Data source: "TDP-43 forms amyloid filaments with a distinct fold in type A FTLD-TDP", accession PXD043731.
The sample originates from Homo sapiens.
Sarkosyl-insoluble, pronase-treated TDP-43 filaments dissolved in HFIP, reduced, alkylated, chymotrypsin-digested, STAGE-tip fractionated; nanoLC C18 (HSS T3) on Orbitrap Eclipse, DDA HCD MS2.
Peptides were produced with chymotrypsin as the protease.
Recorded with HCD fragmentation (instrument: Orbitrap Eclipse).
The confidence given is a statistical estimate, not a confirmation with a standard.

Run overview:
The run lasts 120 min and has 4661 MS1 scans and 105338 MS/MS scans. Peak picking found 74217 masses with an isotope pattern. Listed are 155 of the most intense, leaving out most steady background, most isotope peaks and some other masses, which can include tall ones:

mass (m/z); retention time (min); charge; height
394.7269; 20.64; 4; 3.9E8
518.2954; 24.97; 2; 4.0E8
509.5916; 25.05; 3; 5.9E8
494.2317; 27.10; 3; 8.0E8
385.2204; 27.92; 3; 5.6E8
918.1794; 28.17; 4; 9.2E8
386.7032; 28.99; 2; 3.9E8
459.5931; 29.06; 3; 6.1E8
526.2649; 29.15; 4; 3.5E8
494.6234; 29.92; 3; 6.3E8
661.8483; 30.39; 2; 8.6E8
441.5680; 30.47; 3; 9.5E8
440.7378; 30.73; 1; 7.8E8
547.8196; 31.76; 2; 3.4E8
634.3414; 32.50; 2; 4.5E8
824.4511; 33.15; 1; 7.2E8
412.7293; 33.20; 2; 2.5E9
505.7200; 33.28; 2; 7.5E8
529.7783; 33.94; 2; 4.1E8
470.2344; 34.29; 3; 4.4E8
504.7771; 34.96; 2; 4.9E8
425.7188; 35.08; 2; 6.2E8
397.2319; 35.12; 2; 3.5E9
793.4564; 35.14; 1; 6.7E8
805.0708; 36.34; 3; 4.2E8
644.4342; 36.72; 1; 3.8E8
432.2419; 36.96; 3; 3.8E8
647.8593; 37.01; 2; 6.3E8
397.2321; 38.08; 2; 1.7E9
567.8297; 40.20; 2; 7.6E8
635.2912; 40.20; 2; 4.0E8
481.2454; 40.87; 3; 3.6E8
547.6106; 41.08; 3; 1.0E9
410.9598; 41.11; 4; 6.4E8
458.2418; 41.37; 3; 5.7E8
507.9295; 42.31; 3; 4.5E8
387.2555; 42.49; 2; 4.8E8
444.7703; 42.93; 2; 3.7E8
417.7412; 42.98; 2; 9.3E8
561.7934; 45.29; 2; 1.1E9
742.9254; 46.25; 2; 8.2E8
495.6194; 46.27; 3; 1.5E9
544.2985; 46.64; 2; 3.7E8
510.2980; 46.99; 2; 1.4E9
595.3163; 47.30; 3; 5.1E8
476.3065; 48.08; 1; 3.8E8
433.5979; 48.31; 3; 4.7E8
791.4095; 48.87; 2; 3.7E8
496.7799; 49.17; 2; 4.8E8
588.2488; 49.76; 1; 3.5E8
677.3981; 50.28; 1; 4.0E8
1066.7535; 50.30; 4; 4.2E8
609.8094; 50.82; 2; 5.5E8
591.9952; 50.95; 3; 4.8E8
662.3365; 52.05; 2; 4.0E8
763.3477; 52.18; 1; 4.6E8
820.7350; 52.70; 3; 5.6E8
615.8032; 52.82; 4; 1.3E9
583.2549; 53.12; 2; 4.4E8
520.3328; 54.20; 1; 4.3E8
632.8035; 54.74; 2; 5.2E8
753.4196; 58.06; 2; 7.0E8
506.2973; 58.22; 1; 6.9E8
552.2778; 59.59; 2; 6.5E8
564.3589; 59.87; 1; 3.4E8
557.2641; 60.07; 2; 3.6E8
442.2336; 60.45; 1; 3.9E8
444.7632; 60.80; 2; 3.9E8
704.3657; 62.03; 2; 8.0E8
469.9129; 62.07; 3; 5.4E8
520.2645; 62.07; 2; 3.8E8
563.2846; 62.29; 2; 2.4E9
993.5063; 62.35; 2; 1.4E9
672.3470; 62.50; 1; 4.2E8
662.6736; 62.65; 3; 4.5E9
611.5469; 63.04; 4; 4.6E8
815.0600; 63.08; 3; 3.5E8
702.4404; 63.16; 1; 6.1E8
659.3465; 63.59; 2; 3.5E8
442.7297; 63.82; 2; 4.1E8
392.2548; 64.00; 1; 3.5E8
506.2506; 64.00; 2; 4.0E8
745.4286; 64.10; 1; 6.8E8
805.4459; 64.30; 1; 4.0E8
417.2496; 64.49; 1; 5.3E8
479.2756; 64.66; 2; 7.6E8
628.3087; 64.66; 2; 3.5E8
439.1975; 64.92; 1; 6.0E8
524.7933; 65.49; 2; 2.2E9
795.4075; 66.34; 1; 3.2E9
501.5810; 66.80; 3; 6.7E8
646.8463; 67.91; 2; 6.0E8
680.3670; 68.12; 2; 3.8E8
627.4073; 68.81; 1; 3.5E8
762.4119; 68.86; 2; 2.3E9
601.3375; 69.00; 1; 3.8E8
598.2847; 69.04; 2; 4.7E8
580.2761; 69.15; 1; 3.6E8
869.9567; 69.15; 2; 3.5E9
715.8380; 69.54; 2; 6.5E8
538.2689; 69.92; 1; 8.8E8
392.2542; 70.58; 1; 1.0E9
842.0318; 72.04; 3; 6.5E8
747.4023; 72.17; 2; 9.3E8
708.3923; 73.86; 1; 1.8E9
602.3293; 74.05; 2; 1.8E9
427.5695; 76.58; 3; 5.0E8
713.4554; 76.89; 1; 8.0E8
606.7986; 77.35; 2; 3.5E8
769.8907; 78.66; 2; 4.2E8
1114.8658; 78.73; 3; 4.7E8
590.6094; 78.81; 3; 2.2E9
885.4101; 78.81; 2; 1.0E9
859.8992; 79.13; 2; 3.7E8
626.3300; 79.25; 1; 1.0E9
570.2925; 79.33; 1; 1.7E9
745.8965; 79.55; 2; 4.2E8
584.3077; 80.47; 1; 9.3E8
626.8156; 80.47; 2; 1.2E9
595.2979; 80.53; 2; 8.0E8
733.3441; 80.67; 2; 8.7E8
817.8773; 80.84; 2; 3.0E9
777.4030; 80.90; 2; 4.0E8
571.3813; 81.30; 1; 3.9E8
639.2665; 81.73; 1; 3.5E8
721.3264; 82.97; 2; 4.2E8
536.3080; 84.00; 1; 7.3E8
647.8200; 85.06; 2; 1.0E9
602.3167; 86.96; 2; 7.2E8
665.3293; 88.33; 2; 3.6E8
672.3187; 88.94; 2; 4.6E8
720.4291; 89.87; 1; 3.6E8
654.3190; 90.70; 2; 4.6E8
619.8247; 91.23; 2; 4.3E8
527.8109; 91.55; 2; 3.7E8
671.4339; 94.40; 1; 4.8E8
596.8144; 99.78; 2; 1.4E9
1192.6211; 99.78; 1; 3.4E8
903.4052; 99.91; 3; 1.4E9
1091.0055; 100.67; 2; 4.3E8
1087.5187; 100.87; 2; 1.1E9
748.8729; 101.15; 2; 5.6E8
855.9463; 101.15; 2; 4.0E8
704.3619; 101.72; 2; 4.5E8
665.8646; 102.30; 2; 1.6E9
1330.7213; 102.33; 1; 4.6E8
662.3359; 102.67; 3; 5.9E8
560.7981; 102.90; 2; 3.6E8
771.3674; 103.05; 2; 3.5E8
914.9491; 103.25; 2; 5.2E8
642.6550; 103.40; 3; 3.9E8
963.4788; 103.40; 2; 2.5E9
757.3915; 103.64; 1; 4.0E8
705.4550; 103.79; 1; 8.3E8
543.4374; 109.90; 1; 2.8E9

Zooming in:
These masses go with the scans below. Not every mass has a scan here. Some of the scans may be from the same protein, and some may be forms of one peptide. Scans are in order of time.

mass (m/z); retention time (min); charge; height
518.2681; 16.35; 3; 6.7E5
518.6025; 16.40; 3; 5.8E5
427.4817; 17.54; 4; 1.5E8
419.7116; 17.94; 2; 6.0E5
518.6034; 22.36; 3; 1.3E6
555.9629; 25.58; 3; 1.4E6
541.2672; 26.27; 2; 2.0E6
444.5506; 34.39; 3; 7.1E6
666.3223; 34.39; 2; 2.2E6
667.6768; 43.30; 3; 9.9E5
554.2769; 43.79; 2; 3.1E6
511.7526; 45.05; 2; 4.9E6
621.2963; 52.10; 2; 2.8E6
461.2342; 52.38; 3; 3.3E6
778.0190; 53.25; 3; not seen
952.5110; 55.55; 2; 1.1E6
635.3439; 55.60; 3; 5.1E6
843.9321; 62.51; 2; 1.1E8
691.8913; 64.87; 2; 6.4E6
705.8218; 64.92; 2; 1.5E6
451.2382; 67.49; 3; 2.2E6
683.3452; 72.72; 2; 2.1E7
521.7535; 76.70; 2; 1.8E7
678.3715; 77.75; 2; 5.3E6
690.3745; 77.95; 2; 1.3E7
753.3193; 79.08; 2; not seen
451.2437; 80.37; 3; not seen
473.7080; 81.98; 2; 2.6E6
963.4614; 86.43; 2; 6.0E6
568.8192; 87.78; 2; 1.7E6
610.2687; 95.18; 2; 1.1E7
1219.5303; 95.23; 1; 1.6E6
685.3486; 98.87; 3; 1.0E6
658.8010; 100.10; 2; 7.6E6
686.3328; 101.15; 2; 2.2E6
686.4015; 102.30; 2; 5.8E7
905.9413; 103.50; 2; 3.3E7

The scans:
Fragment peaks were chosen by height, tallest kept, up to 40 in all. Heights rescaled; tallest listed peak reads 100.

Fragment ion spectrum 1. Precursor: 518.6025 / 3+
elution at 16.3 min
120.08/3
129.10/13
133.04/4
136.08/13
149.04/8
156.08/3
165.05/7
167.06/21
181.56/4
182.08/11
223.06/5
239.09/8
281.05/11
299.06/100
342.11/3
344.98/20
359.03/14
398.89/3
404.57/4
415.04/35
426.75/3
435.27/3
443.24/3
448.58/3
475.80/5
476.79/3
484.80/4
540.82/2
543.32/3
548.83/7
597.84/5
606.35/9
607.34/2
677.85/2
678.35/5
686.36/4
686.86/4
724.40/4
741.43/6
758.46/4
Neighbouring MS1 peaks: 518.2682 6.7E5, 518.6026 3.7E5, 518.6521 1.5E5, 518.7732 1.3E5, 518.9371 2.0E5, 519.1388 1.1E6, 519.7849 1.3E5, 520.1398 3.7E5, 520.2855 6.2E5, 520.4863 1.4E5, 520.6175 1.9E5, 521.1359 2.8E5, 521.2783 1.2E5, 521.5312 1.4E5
Rank 1: KIRSAGQKVQDC(+57.02)Y isolated at M+1
Estimated confidence: high, 99%
From: Ubiquitin carboxyl-terminal hydrolase CYLD (CYLD, Q9NQC7)
Annotation:
m/z 133.04: C(cam) immonium
m/z 136.08: Y immonium
m/z 182.08: y1
m/z 342.11: y2
m/z 426.75: b8-NH3 2+
m/z 435.27: b8 2+
m/z 475.80: b9-H2O 2+
m/z 484.80: b9 2+
m/z 548.83: b10 2+
m/z 597.84: b11-NH3 2+
m/z 606.35: b11 2+
m/z 677.85: b12-NH3 2+
m/z 678.35: b12-NH3 2+ M+1
m/z 686.36: b12 2+
m/z 686.86: b12 2+ M+1
m/z 724.40: b7-NH3
m/z 741.43: b7

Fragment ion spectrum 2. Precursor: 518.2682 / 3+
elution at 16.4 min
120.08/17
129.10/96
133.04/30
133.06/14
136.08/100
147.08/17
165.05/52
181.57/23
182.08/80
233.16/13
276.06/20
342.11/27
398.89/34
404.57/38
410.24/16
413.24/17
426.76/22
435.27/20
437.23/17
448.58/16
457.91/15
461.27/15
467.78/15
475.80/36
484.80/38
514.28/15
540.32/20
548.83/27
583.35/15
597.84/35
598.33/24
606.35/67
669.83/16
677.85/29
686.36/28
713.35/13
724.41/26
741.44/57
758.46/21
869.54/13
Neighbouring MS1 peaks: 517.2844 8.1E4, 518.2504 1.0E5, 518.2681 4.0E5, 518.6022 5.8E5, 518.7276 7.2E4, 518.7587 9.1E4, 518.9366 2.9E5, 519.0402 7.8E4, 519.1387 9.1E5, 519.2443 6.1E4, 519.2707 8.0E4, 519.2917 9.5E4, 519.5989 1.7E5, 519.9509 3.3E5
Rank 1: KIRSAGQKVQDC(+57.02)Y
Estimated confidence: high, 99%
From: Ubiquitin carboxyl-terminal hydrolase CYLD (CYLD, Q9NQC7)
Annotation:
m/z 133.04: C(cam) immonium
m/z 136.08: Y immonium
m/z 182.08: y1
m/z 276.06: internal DC(+57.02)
m/z 342.11: y2
m/z 426.76: b8-NH3 2+
m/z 435.27: b8 2+
m/z 475.80: b9-H2O 2+
m/z 484.80: b9 2+
m/z 540.32: b10-NH3 2+
m/z 548.83: b10 2+
m/z 597.84: b11-NH3 2+
m/z 606.35: b11 2+
m/z 677.85: b12-NH3 2+
m/z 686.36: b12 2+
m/z 724.41: b7-NH3
m/z 741.44: b7
m/z 869.54: b8

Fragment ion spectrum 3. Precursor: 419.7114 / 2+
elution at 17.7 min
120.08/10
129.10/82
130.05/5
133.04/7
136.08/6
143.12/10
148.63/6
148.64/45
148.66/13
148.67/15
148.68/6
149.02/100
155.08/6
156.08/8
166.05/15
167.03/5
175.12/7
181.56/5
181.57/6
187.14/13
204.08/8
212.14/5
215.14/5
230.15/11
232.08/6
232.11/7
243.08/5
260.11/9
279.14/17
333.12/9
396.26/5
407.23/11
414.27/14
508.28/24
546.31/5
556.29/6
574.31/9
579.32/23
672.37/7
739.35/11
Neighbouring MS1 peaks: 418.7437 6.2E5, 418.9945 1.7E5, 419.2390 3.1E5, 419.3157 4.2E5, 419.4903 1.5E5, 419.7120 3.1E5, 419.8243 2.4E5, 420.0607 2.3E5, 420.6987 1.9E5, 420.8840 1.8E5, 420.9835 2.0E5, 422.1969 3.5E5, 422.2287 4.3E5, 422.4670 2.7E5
Rank 1: VC(+57.02)ATKIM(+15.99)
Estimated confidence: high, 99%
From: Ubiquitin carboxyl-terminal hydrolase CYLD (CYLD, Q9NQC7)
Annotation:
m/z 133.04: C(cam) immonium
m/z 166.05: y1
m/z 215.14: y2-CH4SO
m/z 232.11: a2
m/z 260.11: b2
m/z 279.14: y2
m/z 333.12: internal C(+57.02)AT
m/z 407.23: y3
m/z 414.27: internal ATKI
m/z 508.28: y4
m/z 579.32: y5
m/z 739.35: y6

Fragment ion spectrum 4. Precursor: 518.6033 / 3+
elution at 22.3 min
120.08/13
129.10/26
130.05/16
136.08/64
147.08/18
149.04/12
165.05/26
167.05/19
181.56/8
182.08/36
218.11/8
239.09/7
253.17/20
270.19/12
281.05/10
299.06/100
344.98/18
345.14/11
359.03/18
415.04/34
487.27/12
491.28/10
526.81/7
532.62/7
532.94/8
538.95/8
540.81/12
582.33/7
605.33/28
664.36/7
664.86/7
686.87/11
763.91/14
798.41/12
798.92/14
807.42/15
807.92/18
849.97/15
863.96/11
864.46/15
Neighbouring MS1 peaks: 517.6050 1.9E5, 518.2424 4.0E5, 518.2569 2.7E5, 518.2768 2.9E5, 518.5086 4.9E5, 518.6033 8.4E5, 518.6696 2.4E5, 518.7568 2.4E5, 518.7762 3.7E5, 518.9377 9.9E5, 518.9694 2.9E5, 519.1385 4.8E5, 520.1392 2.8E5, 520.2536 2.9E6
Rank 1: LRPKEKNDVEYY
Estimated confidence: fairly high, 90%
From: Ubiquitin carboxyl-terminal hydrolase CYLD (CYLD, Q9NQC7)
Annotation:
m/z 136.08: Y immonium
m/z 182.08: y1
m/z 253.17: b2-NH3
m/z 270.19: b2
m/z 345.14: y2
m/z 491.28: b8 2+
m/z 540.81: b9 2+
m/z 605.33: b10 2+
m/z 686.87: b11 2+

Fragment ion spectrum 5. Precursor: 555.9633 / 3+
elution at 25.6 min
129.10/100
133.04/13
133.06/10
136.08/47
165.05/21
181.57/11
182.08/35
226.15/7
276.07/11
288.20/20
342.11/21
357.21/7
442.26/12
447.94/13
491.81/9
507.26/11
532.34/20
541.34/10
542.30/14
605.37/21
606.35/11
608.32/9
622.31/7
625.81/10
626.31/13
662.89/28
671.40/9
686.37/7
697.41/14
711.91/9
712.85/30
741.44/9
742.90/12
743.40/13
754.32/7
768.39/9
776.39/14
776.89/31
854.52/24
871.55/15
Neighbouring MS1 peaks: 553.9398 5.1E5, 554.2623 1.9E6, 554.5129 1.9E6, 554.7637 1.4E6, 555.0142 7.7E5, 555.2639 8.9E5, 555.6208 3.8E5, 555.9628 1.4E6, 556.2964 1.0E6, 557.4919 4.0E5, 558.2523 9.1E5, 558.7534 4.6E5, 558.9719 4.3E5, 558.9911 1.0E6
Relative to scan 2, the neutral mass is about 113.09 Da heavier. Recurring here: that scan's y1 and y2. Moved by the same mass, divided by the ion's charge: scan 2's b7 to 854.52 (b8 here), b8 2+ to 491.81 (b9 2+ here), b9 2+ to 541.34 (b10 2+ here), b10 2+ to 605.37 (b11 2+ here), b11 2+ to 662.89 (b12 2+ here).
Rank 1: LKIRSAGQKVQDC(+57.02)Y
Estimated confidence: high, 99%
From: Ubiquitin carboxyl-terminal hydrolase CYLD (CYLD, Q9NQC7)
Annotation:
m/z 133.04: C(cam) immonium
m/z 136.08: Y immonium
m/z 182.08: y1
m/z 276.07: internal DC(+57.02)
m/z 342.11: y2
m/z 491.81: b9 2+
m/z 532.34: b10-H2O 2+
m/z 541.34: b10 2+
m/z 605.37: b11 2+
m/z 662.89: b12 2+
m/z 712.85: y12 2+
m/z 742.90: b13 2+
m/z 743.40: b13 2+ M+1
m/z 768.39: y13-NH3 2+
m/z 776.89: y13 2+
m/z 854.52: b8

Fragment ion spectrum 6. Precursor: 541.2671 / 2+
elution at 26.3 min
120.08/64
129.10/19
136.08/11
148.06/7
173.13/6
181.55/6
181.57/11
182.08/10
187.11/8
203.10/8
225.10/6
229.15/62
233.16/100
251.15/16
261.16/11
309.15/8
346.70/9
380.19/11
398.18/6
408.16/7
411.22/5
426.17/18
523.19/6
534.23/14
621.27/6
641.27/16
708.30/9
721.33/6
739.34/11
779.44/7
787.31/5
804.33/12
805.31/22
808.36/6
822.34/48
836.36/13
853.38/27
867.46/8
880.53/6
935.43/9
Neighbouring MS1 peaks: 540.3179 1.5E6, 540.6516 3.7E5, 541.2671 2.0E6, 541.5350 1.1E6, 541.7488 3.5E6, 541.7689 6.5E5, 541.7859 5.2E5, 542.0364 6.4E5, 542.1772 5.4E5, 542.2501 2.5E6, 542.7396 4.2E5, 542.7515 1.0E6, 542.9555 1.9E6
Rank 1: LHETGSNNPL
Estimated confidence: fairly high, 90%
From: Cytochrome b (MT-CYB, P00156)
Annotation:
m/z 229.15: y2
m/z 251.15: b2
m/z 380.19: b3
m/z 721.33: b7-H2O
m/z 739.34: b7
m/z 836.36: b8-NH3
m/z 853.38: b8
Probable second peptide in the scan: FINSSHNTY/2 at m/z 541.75, with y1 182.08, b2 261.16, y4 534.23, y5 621.27, y6 708.30, y7 822.34, y8 935.43

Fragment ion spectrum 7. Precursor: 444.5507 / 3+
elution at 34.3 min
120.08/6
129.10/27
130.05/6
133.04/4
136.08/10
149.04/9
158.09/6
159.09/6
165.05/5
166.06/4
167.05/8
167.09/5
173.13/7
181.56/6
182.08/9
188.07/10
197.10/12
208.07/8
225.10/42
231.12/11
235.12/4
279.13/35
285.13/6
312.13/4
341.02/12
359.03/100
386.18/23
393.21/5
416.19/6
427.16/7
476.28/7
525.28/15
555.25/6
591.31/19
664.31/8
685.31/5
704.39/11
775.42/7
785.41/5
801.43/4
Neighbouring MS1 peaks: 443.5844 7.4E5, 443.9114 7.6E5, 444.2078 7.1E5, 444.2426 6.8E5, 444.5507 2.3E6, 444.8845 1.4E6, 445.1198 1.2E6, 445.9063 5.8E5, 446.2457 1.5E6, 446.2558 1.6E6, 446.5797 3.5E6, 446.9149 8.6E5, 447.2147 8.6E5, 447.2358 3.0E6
Rank 1: SHSDKITFHPY
Estimated confidence: high, 99%
From: Cytochrome b (MT-CYB, P00156)
Annotation:
m/z 120.08: F immonium
m/z 136.08: Y immonium
m/z 182.08: y1
m/z 197.10: a2
m/z 225.10: b2
m/z 279.13: y2
m/z 312.13: b3
m/z 386.18: internal TFH
m/z 416.19: y3
m/z 427.16: b4
m/z 555.25: b5
m/z 664.31: y5

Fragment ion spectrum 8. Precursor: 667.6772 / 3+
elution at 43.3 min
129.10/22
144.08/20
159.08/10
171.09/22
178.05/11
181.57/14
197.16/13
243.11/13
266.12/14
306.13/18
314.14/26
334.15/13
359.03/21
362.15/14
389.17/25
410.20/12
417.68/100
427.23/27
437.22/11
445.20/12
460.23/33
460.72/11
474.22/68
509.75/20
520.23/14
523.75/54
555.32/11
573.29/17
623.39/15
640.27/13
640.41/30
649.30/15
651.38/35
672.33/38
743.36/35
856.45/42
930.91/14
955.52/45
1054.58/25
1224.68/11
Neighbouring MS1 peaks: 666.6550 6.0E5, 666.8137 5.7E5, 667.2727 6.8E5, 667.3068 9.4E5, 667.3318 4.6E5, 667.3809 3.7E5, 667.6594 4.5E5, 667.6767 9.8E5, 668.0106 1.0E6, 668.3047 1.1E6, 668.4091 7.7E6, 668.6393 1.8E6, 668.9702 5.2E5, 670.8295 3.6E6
Rank 1: HQSASEHGLVVIAPDTSPR
Estimated confidence: high, 99%
From: S-formylglutathione hydrolase (ESD, P10768)
Annotation:
m/z 159.08: internal SA
m/z 266.12: b2
m/z 389.17: b7 2+
m/z 417.68: b8 2+
m/z 474.22: b9 2+
m/z 523.75: b10 2+
m/z 573.29: b11 2+
m/z 640.27: b6
m/z 672.33: y6
m/z 743.36: y7
m/z 856.45: y8
m/z 955.52: y9
m/z 1054.58: y10
m/z 1224.68: y12

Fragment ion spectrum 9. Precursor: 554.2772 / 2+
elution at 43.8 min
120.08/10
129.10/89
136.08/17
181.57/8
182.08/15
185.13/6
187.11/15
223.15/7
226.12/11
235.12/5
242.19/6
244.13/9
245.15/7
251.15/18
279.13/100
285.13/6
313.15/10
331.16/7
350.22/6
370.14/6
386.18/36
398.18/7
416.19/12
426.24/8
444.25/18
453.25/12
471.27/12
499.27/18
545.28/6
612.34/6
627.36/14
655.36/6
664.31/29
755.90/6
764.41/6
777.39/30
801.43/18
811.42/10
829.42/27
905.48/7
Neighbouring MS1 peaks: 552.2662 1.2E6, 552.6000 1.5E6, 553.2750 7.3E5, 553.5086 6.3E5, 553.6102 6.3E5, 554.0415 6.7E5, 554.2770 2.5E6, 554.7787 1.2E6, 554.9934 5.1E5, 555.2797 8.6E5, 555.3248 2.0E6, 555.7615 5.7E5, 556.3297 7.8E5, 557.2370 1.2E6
Compared with scan 7, this peptide measures about 224.09 Da lighter. Shared peaks include that scan's y1, y2, y3 and y5. Shifted by that mass: that scan's b5 to 331.16 (b3 here).
Rank 1: SDKITFHPY
Estimated confidence: high, 99%
From: Cytochrome b (MT-CYB, P00156)
Annotation:
m/z 120.08: F immonium
m/z 136.08: Y immonium
m/z 182.08: y1
m/z 235.12: internal HP
m/z 242.19: internal KI
m/z 244.13: internal DK
m/z 279.13: y2
m/z 285.13: internal FH
m/z 313.15: b3-H2O
m/z 331.16: b3
m/z 386.18: internal TFH
m/z 398.18: y3-H2O
m/z 416.19: y3
m/z 426.24: b4-H2O
m/z 444.25: b4
m/z 453.25: y7 2+
m/z 499.27: internal ITFH
m/z 664.31: y5
m/z 777.39: y6
m/z 801.43: a7
m/z 811.42: b7-H2O
m/z 829.42: b7

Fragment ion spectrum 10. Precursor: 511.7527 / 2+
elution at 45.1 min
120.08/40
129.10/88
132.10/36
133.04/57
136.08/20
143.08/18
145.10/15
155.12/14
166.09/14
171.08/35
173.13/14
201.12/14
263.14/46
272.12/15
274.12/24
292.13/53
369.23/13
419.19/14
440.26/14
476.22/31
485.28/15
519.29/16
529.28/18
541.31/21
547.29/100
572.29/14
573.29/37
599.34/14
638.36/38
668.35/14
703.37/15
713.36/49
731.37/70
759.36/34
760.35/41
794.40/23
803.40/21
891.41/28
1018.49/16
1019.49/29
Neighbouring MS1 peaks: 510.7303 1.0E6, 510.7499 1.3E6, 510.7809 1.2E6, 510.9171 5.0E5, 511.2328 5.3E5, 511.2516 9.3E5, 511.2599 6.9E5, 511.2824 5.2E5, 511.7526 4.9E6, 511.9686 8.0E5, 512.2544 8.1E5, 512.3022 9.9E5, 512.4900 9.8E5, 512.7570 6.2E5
Rank 1: KFAEAPSC(+57.02)L
Estimated confidence: fairly high, 90%
From: Ubiquitin carboxyl-terminal hydrolase CYLD (CYLD, Q9NQC7)
Annotation:
m/z 120.08: F immonium
m/z 132.10: y1
m/z 133.04: C(cam) immonium
m/z 272.12: internal AEA
m/z 274.12: y2-H2O
m/z 292.13: y2
m/z 419.19: internal FAEA
m/z 476.22: y4
m/z 519.29: a5
m/z 529.28: b5-H2O
m/z 547.29: b5
m/z 703.37: a7
m/z 713.36: b7-H2O
m/z 731.37: b7
m/z 891.41: b8

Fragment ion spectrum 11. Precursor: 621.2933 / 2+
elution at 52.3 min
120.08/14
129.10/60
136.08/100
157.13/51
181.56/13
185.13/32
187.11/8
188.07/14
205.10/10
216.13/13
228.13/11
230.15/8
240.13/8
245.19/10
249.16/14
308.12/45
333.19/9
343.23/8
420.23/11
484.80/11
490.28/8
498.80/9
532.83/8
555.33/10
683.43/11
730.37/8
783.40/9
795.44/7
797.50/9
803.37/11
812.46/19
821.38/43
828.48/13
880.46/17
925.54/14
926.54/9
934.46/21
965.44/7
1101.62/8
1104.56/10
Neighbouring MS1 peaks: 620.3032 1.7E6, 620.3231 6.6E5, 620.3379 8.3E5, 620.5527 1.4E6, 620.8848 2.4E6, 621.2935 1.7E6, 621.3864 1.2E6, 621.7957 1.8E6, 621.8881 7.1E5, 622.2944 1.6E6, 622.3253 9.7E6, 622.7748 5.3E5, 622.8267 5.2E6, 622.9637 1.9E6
Rank 1: SGYLGTDQSKW
Estimated confidence: high, 99%
From: S-formylglutathione hydrolase (ESD, P10768)
Annotation:
m/z 136.08: Y immonium
m/z 205.10: y1
m/z 308.12: b3
m/z 333.19: y2
m/z 420.23: y3
m/z 803.37: y7-H2O
m/z 821.38: y7
m/z 934.46: y8

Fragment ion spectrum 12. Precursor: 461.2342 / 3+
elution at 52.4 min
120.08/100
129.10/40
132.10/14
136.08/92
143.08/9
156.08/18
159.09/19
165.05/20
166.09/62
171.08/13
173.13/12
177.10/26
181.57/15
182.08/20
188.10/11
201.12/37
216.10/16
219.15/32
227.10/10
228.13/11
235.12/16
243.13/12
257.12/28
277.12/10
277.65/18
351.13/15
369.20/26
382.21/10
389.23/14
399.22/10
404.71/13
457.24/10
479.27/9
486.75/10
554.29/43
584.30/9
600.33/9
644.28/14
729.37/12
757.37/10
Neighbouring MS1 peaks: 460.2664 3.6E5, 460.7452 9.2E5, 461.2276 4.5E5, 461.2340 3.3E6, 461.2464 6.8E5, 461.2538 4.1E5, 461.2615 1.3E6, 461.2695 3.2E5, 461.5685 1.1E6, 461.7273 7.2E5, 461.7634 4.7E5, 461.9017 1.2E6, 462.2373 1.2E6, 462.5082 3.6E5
Rank 1: NTPPHIKPEWY
Estimated confidence: medium, 70%
From: Cytochrome b (MT-CYB, P00156), if the peptide is right
Annotation:
m/z 136.08: Y immonium
m/z 159.09: W immonium
m/z 182.08: y1
m/z 188.10: a2
m/z 216.10: b2
m/z 486.75: y7 2+

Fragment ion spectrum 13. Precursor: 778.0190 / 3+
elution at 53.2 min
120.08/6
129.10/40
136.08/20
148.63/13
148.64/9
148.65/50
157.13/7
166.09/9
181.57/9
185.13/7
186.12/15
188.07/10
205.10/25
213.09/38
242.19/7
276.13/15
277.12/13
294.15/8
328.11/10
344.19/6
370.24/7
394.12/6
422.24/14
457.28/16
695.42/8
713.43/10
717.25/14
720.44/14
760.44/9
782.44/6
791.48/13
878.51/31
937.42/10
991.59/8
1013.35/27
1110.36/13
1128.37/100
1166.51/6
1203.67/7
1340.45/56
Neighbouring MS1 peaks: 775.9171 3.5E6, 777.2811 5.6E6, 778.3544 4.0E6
Rank 1: EC(+57.02)REC(+57.02)YDDPDISAGKIKQF isolated at M+1
Estimated confidence: high, 99%
From: Ubiquitin carboxyl-terminal hydrolase CYLD (CYLD, Q9NQC7)
Annotation:
m/z 120.08: F immonium
m/z 136.08: Y immonium
m/z 166.09: y1
m/z 186.12: internal GK
m/z 213.09: internal DP
m/z 242.19: internal KI
m/z 276.13: y2-H2O
m/z 277.12: y2-NH3
m/z 294.15: y2
m/z 328.11: internal DDP
m/z 344.19: internal SAGK
m/z 370.24: internal IKQ
m/z 394.12: internal YDD
m/z 422.24: y3
m/z 717.25: b5-H2O
m/z 720.44: y6
m/z 791.48: y7
m/z 878.51: y8
m/z 991.59: y9
m/z 1013.35: b7
m/z 1110.36: b8-H2O
m/z 1128.37: b8
m/z 1203.67: y11
m/z 1340.45: b10

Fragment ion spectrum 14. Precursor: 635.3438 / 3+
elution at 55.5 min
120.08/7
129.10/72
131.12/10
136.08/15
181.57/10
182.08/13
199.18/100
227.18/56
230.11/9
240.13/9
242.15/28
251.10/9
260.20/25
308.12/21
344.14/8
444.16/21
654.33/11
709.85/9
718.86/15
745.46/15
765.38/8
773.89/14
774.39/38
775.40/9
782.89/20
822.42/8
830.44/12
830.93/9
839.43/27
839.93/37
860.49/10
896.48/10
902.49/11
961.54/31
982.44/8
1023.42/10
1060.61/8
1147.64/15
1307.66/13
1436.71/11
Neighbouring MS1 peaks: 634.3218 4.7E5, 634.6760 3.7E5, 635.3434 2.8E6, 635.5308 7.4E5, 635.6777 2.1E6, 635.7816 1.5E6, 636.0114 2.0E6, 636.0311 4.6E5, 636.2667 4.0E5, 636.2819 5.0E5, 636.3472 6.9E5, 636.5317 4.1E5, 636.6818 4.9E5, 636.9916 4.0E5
Rank 1: LLLQEC(+57.02)SVTDKQTQKL
Estimated confidence: high, 99%
From: Ubiquitin carboxyl-terminal hydrolase CYLD (CYLD, Q9NQC7)
Annotation:
m/z 199.18: a2
m/z 227.18: b2
m/z 230.11: internal QT
m/z 242.15: internal LQ
m/z 260.20: y2
m/z 654.33: y11 2+
m/z 709.85: y12-H2O 2+
m/z 718.86: y12 2+
m/z 745.46: y6
m/z 773.89: y13-H2O 2+
m/z 774.39: y13-NH3 2+
m/z 782.89: y13 2+
m/z 830.44: y14-H2O 2+
m/z 830.93: y14-NH3 2+
m/z 839.43: y14 2+
m/z 839.93: y14 2+ M+1
m/z 860.49: y7
m/z 961.54: y8
m/z 1060.61: y9
m/z 1147.64: y10
m/z 1307.66: y11
m/z 1436.71: y12

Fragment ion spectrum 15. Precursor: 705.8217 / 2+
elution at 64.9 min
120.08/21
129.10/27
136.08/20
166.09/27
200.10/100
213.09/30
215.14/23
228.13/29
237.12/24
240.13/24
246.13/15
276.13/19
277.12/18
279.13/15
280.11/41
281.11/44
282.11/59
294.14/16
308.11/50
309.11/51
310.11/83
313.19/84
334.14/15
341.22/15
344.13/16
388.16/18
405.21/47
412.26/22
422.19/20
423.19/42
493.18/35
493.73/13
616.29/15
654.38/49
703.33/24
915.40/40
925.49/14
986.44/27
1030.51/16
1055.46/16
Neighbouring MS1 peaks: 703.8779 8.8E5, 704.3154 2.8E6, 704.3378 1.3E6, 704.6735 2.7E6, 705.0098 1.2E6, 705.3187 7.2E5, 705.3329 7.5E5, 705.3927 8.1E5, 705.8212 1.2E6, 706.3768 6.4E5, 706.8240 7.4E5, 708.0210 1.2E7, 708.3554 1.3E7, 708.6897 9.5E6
Rank 1: LAMHYSPDASTAF
Estimated confidence: high, 99%
From: Cytochrome b (MT-CYB, P00156)
Annotation:
m/z 120.08: F immonium
m/z 136.08: Y immonium
m/z 166.09: y1
m/z 237.12: y2
m/z 493.73: b9 2+
m/z 616.29: b5
m/z 703.33: b6
m/z 915.40: b8
m/z 986.44: b9
m/z 1055.46: b10-H2O

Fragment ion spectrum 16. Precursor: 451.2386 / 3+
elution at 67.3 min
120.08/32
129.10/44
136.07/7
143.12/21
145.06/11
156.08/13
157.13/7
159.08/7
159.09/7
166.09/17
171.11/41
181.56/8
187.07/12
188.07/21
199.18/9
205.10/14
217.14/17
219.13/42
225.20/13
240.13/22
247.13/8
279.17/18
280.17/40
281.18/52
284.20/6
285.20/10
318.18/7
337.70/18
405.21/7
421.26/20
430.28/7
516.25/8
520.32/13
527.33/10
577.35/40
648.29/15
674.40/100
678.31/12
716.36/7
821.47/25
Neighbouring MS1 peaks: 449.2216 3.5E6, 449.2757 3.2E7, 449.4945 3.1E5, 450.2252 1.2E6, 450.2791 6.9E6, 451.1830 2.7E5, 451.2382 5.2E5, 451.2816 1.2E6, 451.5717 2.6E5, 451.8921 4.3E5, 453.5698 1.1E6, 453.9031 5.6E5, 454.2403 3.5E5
Rank 1: SGEEKFPGVVRF
Estimated confidence: high, 99%
From: Ubiquitin carboxyl-terminal hydrolase CYLD (CYLD, Q9NQC7)
Annotation:
m/z 120.08: F immonium
m/z 145.06: b2
m/z 166.09: y1
m/z 337.70: y6 2+
m/z 405.21: internal EKF
m/z 421.26: y3
m/z 520.32: y4
m/z 577.35: y5
m/z 674.40: y6
m/z 678.31: b6
m/z 821.47: y7

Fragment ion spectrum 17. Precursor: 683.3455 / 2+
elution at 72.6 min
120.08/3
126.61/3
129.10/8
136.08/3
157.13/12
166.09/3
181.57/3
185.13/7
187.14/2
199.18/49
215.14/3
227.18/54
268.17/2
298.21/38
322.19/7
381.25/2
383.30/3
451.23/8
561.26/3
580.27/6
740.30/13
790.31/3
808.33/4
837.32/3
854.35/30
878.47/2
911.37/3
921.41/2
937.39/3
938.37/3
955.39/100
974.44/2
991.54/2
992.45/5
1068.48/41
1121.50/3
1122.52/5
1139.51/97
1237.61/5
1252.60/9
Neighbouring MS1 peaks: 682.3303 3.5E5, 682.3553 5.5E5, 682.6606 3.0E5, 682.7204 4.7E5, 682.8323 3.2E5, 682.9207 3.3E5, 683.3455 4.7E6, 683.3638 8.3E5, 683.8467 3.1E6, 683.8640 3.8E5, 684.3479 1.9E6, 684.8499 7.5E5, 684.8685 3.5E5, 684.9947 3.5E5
Rank 1: LLAITNC(+57.02)EERF
Estimated confidence: high, 99%
From: Ubiquitin carboxyl-terminal hydrolase CYLD (CYLD, Q9NQC7)
Annotation:
m/z 120.08: F immonium
m/z 157.13: internal LA-CO
m/z 166.09: y1
m/z 185.13: internal LA
m/z 187.14: internal IT-CO
m/z 199.18: a2
m/z 215.14: internal IT
m/z 227.18: b2
m/z 298.21: b3
m/z 322.19: y2
m/z 451.23: y3
m/z 561.26: y9-H2O 2+
m/z 580.27: y4
m/z 740.30: y5
m/z 837.32: y6-NH3
m/z 854.35: y6
m/z 937.39: y7-H2O
m/z 938.37: y7-NH3
m/z 955.39: y7
m/z 1068.48: y8
m/z 1121.50: y9-H2O
m/z 1139.51: y9
m/z 1252.60: y10

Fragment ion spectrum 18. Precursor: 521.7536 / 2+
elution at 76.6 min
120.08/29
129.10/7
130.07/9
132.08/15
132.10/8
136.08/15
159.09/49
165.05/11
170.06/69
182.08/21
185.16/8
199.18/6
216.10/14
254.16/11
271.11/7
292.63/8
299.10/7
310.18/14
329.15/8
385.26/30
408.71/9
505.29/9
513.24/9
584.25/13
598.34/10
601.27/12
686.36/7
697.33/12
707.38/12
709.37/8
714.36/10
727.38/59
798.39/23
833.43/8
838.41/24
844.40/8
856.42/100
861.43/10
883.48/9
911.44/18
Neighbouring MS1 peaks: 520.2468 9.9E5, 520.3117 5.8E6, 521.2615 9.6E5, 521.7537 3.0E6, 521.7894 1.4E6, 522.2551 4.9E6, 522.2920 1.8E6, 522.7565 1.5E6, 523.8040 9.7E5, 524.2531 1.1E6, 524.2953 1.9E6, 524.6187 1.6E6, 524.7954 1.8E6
Rank 1: WEERIFY
Estimated confidence: high, 99%
From: Ubiquitin carboxyl-terminal hydrolase CYLD (CYLD, Q9NQC7)
Annotation:
m/z 120.08: F immonium
m/z 136.08: Y immonium
m/z 159.09: W immonium
m/z 182.08: y1
m/z 292.63: b4-NH3 2+
m/z 329.15: y2
m/z 513.24: prec-NH3 2+
m/z 584.25: b4-NH3
m/z 598.34: y4
m/z 601.27: b4
m/z 686.36: a5
m/z 697.33: b5-NH3
m/z 709.37: y5-H2O
m/z 714.36: b5
m/z 727.38: y5
m/z 833.43: a6
m/z 838.41: y6-H2O
m/z 844.40: b6-NH3
m/z 856.42: y6
m/z 861.43: b6

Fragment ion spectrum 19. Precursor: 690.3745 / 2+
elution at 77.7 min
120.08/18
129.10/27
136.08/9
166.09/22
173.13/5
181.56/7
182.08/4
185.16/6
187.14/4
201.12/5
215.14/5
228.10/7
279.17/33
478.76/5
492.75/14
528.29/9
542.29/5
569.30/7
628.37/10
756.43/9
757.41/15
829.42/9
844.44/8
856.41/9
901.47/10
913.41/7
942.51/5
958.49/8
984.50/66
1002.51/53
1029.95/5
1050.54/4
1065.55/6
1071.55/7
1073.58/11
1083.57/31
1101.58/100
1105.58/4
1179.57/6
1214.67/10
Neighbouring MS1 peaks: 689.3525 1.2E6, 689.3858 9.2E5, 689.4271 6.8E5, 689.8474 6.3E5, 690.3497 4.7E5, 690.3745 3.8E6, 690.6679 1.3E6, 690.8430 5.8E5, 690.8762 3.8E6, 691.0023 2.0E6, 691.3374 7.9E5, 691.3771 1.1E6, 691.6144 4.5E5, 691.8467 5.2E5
Rank 1: KVGETIESGTVIF
Estimated confidence: high, 99%
From: Ubiquitin carboxyl-terminal hydrolase CYLD (CYLD, Q9NQC7)
Annotation:
m/z 120.08: F immonium
m/z 166.09: y1
m/z 173.13: internal TV-CO
m/z 187.14: internal TI-CO
m/z 201.12: internal TV
m/z 215.14: internal TI
m/z 279.17: y2
m/z 492.75: b10-H2O 2+
m/z 542.29: b11-H2O 2+
m/z 628.37: b6
m/z 757.41: b7
m/z 844.44: b8
m/z 901.47: b9
m/z 984.50: b10-H2O
m/z 1002.51: b10
m/z 1073.58: a11
m/z 1083.57: b11-H2O
m/z 1101.58: b11
m/z 1214.67: b12

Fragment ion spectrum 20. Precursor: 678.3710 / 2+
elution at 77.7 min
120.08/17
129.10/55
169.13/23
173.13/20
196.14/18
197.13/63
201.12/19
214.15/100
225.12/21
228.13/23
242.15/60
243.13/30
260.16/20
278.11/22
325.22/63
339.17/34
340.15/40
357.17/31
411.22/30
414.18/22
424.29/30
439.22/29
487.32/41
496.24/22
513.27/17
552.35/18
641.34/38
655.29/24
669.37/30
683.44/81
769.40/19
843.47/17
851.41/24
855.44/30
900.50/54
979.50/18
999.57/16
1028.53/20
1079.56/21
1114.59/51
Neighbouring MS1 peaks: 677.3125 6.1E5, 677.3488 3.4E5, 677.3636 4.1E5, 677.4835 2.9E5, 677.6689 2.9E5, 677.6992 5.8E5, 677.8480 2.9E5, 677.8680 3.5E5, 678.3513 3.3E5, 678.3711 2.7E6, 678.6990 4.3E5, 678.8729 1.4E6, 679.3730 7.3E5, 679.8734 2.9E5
Rank 1: QIDVGC(+57.02)PVKVQL
Estimated confidence: high, 99%
From: Ubiquitin carboxyl-terminal hydrolase CYLD (CYLD, Q9NQC7)
Annotation:
m/z 169.13: internal PV-CO
m/z 197.13: internal PV
m/z 214.15: a2
m/z 225.12: b2-NH3
m/z 228.13: internal VQ
m/z 242.15: b2
m/z 243.13: y2-NH3
m/z 260.16: y2
m/z 325.22: internal PVK
m/z 339.17: b3-H2O
m/z 340.15: b3-NH3
m/z 357.17: b3
m/z 414.18: internal VGC(+57.02)P
m/z 424.29: internal PVKV
m/z 439.22: b4-NH3
m/z 487.32: y4
m/z 496.24: b5-NH3
m/z 513.27: b5
m/z 552.35: internal PVKVQ
m/z 655.29: b6-H2O
m/z 669.37: prec-H2O 2+
m/z 683.44: y6
m/z 843.47: y7
m/z 851.41: b8-H2O
m/z 900.50: y8
m/z 979.50: b9-H2O
m/z 999.57: y9
m/z 1079.56: b10-NH3
m/z 1114.59: y10

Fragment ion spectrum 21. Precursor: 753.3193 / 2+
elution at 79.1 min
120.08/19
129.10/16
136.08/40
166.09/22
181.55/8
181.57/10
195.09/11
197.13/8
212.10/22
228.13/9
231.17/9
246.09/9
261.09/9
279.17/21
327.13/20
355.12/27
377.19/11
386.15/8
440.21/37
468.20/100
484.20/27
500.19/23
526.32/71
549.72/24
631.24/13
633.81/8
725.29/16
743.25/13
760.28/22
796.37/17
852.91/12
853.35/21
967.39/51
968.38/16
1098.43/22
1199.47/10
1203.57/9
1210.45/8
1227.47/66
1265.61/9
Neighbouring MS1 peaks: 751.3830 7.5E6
Rank 1: HGC(+57.02)IPC(+57.02)QNMELF
Estimated confidence: high, 99%
From: Ubiquitin carboxyl-terminal hydrolase CYLD (CYLD, Q9NQC7)
Annotation:
m/z 120.08: F immonium
m/z 166.09: y1
m/z 195.09: b2
m/z 261.09: internal ME
m/z 279.17: y2
m/z 355.12: b3
m/z 386.15: internal PC(+57.02)Q
m/z 440.21: a4
m/z 468.20: b4
m/z 484.20: b8 2+
m/z 500.19: internal PC(+57.02)QN
m/z 549.72: b9 2+
m/z 725.29: b6
m/z 760.28: internal PC(+57.02)QNME
m/z 853.35: b7
m/z 967.39: b8
m/z 1098.43: b9
m/z 1199.47: a10
m/z 1227.47: b10

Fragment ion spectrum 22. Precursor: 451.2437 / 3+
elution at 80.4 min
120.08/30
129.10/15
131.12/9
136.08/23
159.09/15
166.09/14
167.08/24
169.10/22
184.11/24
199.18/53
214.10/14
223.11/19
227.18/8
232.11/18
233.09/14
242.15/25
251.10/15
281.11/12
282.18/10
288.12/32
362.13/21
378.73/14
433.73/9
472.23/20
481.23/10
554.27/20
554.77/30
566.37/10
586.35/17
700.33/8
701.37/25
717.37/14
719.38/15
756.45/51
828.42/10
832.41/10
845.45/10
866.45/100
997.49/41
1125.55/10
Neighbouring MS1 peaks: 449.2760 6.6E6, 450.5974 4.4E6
Rank 1: IIQMPRFGKDF
Estimated confidence: high, 99%
From: Ubiquitin carboxyl-terminal hydrolase CYLD (CYLD, Q9NQC7)
Annotation:
m/z 120.08: F immonium
m/z 166.09: y1
m/z 199.18: a2
m/z 227.18: b2
m/z 281.11: y2
m/z 433.73: y7 2+
m/z 554.27: y9-H2O 2+
m/z 554.77: y9-NH3 2+
m/z 586.35: internal PRFGK
m/z 701.37: internal PRFGKD
m/z 866.45: y7
m/z 997.49: y8
m/z 1125.55: y9

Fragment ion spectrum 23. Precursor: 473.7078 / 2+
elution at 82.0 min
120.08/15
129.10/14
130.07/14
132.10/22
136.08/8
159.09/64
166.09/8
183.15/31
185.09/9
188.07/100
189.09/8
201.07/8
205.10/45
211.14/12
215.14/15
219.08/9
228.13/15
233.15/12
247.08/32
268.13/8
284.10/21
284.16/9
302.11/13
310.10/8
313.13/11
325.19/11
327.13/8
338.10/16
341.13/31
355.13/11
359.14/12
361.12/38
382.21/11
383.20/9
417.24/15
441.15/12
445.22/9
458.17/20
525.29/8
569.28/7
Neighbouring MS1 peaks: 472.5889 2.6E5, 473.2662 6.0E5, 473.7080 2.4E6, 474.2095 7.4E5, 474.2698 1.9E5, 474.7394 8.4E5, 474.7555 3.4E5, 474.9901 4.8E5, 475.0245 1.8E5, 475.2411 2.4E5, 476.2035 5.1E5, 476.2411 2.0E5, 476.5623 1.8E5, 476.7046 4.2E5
Rank 1: MDNPIGNW
Estimated confidence: high, 98%
From: Ubiquitin carboxyl-terminal hydrolase CYLD (CYLD, Q9NQC7)
Annotation:
m/z 159.09: W immonium
m/z 205.10: y1
m/z 219.08: a2
m/z 247.08: b2
m/z 302.11: y2-NH3
m/z 325.19: internal NPI
m/z 327.13: internal DNP
m/z 359.14: y3-NH3
m/z 361.12: b3
m/z 441.15: b4-NH3
m/z 458.17: b4
m/z 569.28: y5-NH3

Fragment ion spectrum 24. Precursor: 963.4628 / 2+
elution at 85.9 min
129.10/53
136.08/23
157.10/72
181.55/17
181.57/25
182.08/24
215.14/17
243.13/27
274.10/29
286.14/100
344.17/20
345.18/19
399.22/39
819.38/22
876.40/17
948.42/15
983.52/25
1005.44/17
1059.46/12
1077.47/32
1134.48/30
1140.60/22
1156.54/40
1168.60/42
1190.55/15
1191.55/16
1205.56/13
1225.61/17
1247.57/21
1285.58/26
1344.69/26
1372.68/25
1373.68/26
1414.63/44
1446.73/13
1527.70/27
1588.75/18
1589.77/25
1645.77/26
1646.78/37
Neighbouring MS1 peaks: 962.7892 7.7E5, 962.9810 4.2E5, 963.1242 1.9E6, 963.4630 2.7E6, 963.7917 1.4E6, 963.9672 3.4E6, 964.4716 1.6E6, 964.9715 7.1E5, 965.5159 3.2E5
Rank 1: GVELLEEGRGQGFTDGVY
Estimated confidence: high, 99%
From: Ubiquitin carboxyl-terminal hydrolase CYLD (CYLD, Q9NQC7)
Annotation:
m/z 129.10: a2
m/z 136.08: Y immonium
m/z 157.10: b2
m/z 182.08: y1
m/z 215.14: internal EL-CO
m/z 243.13: internal EL
m/z 274.10: internal TDG
m/z 286.14: b3
m/z 399.22: b4
m/z 983.52: b9
m/z 1140.60: a11
m/z 1156.54: y11
m/z 1168.60: b11
m/z 1225.61: b12
m/z 1285.58: y12
m/z 1344.69: a13
m/z 1372.68: b13
m/z 1373.68: b13 M+1
m/z 1414.63: y13
m/z 1527.70: y14
m/z 1588.75: b15
m/z 1645.77: b16
m/z 1646.78: b16 M+1

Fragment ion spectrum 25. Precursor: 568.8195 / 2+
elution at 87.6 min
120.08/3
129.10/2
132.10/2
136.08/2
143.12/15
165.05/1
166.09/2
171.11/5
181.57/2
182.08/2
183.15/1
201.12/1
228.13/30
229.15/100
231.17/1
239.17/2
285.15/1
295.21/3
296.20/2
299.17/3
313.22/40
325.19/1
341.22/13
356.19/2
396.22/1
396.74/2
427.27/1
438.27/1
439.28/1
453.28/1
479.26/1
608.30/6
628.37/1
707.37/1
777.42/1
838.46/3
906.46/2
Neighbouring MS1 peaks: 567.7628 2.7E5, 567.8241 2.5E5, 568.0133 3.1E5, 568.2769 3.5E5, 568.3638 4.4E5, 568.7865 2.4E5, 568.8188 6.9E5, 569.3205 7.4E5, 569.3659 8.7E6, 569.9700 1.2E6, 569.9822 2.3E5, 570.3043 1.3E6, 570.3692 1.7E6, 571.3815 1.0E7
Rank 1: IGQPPGLNEVL
Estimated confidence: fairly high, 90%
From: Ubiquitin carboxyl-terminal hydrolase CYLD (CYLD, Q9NQC7)
Annotation:
m/z 132.10: y1
m/z 143.12: a2
m/z 171.11: b2
m/z 231.17: y2
m/z 299.17: b3
m/z 396.22: b4
m/z 777.42: b8
m/z 838.46: y8
m/z 906.46: b9

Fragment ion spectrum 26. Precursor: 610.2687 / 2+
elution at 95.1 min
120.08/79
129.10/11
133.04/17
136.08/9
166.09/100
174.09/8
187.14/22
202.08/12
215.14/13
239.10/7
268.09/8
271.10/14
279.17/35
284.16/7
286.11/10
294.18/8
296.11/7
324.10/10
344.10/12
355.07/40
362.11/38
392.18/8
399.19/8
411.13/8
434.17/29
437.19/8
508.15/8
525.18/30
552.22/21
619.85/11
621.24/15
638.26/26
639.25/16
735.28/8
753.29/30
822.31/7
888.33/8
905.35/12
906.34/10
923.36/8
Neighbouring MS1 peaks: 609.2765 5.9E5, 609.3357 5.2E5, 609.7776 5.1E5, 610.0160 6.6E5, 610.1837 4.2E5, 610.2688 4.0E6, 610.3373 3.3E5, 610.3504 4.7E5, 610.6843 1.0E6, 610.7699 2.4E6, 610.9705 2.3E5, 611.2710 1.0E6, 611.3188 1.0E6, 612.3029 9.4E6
Rank 1: NSC(+57.02)YLDSTLF
Estimated confidence: high, 99%
From: Ubiquitin carboxyl-terminal hydrolase CYLD (CYLD, Q9NQC7)
Annotation:
m/z 120.08: F immonium
m/z 133.04: C(cam) immonium
m/z 136.08: Y immonium
m/z 166.09: y1
m/z 174.09: a2
m/z 187.14: internal TL-CO
m/z 202.08: b2
m/z 215.14: internal TL
m/z 279.17: y2
m/z 296.11: internal C(+57.02)Y-CO
m/z 324.10: internal C(+57.02)Y
m/z 344.10: b3-H2O
m/z 362.11: b3
m/z 392.18: internal YLD
m/z 411.13: internal SC(+57.02)Y
m/z 437.19: internal C(+57.02)YL
m/z 508.15: b4-NH3
m/z 525.18: b4
m/z 552.22: internal C(+57.02)YLD
m/z 621.24: b5-NH3
m/z 638.26: b5
m/z 735.28: b6-H2O
m/z 753.29: b6
m/z 822.31: b7-H2O
m/z 923.36: b8-H2O

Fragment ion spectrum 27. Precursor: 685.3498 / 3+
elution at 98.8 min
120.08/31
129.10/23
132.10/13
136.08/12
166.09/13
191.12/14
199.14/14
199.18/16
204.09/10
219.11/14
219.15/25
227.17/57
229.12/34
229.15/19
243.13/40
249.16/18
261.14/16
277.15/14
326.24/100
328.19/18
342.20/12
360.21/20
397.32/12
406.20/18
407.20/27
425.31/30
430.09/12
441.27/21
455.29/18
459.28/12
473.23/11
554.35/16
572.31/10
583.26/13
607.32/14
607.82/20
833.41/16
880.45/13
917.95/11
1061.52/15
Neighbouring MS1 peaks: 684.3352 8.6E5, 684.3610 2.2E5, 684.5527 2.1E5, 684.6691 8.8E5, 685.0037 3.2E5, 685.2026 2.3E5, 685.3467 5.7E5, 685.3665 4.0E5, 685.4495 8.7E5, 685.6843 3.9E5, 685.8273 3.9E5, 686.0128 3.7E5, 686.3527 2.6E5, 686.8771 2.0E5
Rank 1: FVDEKDVVEINEKFTEL
Estimated confidence: fairly high, 90%
From: Ubiquitin carboxyl-terminal hydrolase CYLD (CYLD, Q9NQC7)
Annotation:
m/z 120.08: F immonium
m/z 132.10: y1
m/z 219.15: a2
m/z 243.13: y2-H2O
m/z 261.14: y2
m/z 328.19: internal VVE
m/z 342.20: internal VEI
m/z 441.27: internal VVEI
m/z 833.41: b7
m/z 880.45: y7
m/z 1061.52: b9

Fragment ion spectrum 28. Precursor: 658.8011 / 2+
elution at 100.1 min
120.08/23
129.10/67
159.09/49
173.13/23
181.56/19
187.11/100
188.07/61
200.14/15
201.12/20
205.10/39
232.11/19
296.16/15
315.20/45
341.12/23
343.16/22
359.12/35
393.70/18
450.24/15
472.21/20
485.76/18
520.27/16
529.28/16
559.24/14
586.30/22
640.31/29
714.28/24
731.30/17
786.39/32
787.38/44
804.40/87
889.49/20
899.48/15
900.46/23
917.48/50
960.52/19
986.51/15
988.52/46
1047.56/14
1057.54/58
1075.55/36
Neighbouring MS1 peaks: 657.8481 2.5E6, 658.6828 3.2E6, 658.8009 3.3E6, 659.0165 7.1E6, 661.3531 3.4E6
Rank 1: VGVDMDNPIGNW
Estimated confidence: low, 60%
From: Ubiquitin carboxyl-terminal hydrolase CYLD (CYLD, Q9NQC7), if the peptide is right
Annotation:
m/z 129.10: a2
m/z 159.09: W immonium
m/z 205.10: y1
m/z 586.30: y5
m/z 714.28: b7-NH3
m/z 731.30: b7

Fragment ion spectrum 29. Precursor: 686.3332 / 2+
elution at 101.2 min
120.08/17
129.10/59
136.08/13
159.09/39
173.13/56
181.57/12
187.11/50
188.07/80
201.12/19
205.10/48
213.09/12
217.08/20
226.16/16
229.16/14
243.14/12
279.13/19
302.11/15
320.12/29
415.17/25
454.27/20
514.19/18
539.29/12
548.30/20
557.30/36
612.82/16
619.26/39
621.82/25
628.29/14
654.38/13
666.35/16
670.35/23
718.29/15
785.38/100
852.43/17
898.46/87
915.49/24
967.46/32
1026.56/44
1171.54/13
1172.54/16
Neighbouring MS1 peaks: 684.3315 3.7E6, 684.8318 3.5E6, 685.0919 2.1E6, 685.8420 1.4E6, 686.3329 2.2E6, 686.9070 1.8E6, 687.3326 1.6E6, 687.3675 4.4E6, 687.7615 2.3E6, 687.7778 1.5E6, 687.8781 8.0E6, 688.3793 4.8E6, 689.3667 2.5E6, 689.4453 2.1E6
Rank 1: SLPKDLPDWDW
Estimated confidence: fairly high, 90%
From: Ubiquitin carboxyl-terminal hydrolase CYLD (CYLD, Q9NQC7)
Annotation:
m/z 159.09: W immonium
m/z 173.13: a2
m/z 201.12: b2
m/z 205.10: y1
m/z 302.11: y2-H2O
m/z 320.12: y2
m/z 454.27: internal LPKD
m/z 514.19: internal PDWD
m/z 654.38: b6
m/z 666.35: internal PKDLPD
m/z 718.29: y5
m/z 1171.54: y9
m/z 1172.54: y9 M+1

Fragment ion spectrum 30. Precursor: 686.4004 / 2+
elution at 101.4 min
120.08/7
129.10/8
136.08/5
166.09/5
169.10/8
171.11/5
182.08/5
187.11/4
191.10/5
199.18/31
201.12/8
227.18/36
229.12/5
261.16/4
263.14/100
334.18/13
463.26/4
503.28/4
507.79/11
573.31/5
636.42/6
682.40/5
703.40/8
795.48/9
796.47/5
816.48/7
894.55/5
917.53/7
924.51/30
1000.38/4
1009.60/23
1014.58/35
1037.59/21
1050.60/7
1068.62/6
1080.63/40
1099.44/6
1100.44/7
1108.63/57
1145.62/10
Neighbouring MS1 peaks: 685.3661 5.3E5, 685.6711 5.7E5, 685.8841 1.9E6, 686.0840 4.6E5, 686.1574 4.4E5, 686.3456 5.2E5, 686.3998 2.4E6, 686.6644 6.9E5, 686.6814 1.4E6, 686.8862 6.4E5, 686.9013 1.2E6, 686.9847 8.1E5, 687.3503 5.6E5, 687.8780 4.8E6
Rank 1: ILMPTISLIENK
Estimated confidence: high, 99%
From: Cytochrome b (MT-CYB, P00156)
Annotation:
m/z 129.10: y1-H2O
m/z 199.18: a2
m/z 227.18: b2
m/z 261.16: y2
m/z 503.28: y4
m/z 507.79: y9 2+
m/z 573.31: y10 2+
m/z 703.40: y6
m/z 816.48: y7
m/z 917.53: y8
m/z 1014.58: y9
m/z 1145.62: y10

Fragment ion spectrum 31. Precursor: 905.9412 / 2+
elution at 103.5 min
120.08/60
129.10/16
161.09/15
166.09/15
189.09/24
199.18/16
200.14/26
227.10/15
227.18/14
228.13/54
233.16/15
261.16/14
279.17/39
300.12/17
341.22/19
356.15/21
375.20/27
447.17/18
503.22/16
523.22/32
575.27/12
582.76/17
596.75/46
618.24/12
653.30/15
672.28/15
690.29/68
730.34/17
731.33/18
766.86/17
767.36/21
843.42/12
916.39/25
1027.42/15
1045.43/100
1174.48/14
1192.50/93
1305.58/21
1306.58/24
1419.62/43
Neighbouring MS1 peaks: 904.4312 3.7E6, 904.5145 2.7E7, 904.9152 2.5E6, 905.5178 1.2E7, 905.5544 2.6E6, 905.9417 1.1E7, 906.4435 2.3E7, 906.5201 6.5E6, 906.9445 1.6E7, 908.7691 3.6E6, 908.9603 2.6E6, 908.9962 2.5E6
Rank 1: TSEEKDPEEFLNILF
Estimated confidence: high, 99%
From: Ubiquitin carboxyl-terminal hydrolase CYLD (CYLD, Q9NQC7)
Annotation:
m/z 120.08: F immonium
m/z 161.09: a2
m/z 166.09: y1
m/z 189.09: b2
m/z 199.18: internal IL-CO
m/z 200.14: internal LN-CO
m/z 227.10: internal PE
m/z 227.18: internal IL
m/z 228.13: internal LN
m/z 261.16: y2-H2O
m/z 279.17: y2
m/z 300.12: b3-H2O
m/z 341.22: internal LNI
m/z 356.15: internal PEE
m/z 375.20: internal FLN
m/z 447.17: b4
m/z 503.22: internal PEEF
m/z 523.22: b9 2+
m/z 575.27: b5
m/z 596.75: b10 2+
m/z 653.30: b11 2+
m/z 672.28: b6-H2O
m/z 690.29: b6
m/z 730.34: internal PEEFLN
m/z 766.86: b13 2+
m/z 767.36: b13 2+ M+1
m/z 916.39: b8
m/z 1027.42: b9-H2O
m/z 1045.43: b9
m/z 1174.48: b10-H2O
m/z 1192.50: b10
m/z 1305.58: b11
m/z 1306.58: b11 M+1
m/z 1419.62: b12

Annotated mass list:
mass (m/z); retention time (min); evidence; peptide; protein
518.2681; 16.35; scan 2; KIRSAGQKVQDC(+57.02)Y; CYLD
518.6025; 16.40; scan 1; KIRSAGQKVQDC(+57.02)Y isolated at M+1; CYLD
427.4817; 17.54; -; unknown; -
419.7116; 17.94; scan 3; VC(+57.02)ATKIM(+15.99); CYLD
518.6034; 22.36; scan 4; LRPKEKNDVEYY; CYLD
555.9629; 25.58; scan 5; LKIRSAGQKVQDC(+57.02)Y; CYLD
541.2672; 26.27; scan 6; LHETGSNNPL; MT-CYB
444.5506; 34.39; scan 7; SHSDKITFHPY; MT-CYB
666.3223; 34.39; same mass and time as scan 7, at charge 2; SHSDKITFHPY; MT-CYB
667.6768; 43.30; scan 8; HQSASEHGLVVIAPDTSPR; ESD
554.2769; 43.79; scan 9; SDKITFHPY; MT-CYB
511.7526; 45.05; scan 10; KFAEAPSC(+57.02)L; CYLD
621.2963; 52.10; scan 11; SGYLGTDQSKW; ESD
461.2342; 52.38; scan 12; NTPPHIKPEWY (uncertain); MT-CYB, if the peptide is right
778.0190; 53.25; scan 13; EC(+57.02)REC(+57.02)YDDPDISAGKIKQF isolated at M+1; CYLD
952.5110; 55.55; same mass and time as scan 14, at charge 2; LLLQEC(+57.02)SVTDKQTQKL; CYLD
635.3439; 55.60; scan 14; LLLQEC(+57.02)SVTDKQTQKL; CYLD
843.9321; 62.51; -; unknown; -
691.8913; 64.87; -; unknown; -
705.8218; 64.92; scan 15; LAMHYSPDASTAF; MT-CYB
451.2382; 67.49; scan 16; SGEEKFPGVVRF; CYLD
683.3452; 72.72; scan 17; LLAITNC(+57.02)EERF; CYLD
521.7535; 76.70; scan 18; WEERIFY; CYLD
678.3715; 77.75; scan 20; QIDVGC(+57.02)PVKVQL; CYLD
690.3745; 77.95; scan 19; KVGETIESGTVIF; CYLD
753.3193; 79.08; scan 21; HGC(+57.02)IPC(+57.02)QNMELF; CYLD
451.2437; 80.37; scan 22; IIQMPRFGKDF; CYLD
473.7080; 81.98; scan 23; MDNPIGNW; CYLD
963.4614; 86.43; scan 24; GVELLEEGRGQGFTDGVY; CYLD
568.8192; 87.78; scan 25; IGQPPGLNEVL; CYLD
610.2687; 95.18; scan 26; NSC(+57.02)YLDSTLF; CYLD
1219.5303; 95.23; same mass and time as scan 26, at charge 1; NSC(+57.02)YLDSTLF; CYLD
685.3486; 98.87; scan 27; FVDEKDVVEINEKFTEL; CYLD
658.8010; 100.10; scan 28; VGVDMDNPIGNW (uncertain); CYLD, if the peptide is right
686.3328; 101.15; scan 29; SLPKDLPDWDW; CYLD
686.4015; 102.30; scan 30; ILMPTISLIENK; MT-CYB
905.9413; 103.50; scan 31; TSEEKDPEEFLNILF; CYLD

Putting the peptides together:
- Scans 1, 2, 3, 4, 5, 10, 13, 14, 16, 17, 18, 19, 20, 21, 22, 23, 24, 25, 26, 27, 29 and 31: 21 peptides of Ubiquitin carboxyl-terminal hydrolase CYLD (CYLD, Q9NQC7). These scans cover residues 16-38, 83-110, 124-135, 137-148, 164-181, 239-251, 269-276, 491-501, 599-608, 622-633, 654-660, 676-690, 700-713, 744-763, 798-816, 839-849 and 851-862 of its 956 residues. Scan 28 may belong here too.
- Scans 6, 7, 9, 15 and 30: 5 peptides of Cytochrome b (MT-CYB, P00156). These scans cover residues 51-63, 200-209, 213-223 and 364-375 of its 380 residues. Scan 12 may belong here too.
- Scans 8 and 11: 2 peptides of S-formylglutathione hydrolase (ESD, P10768). These scans cover residues 68-86 and 189-199 of its 282 residues.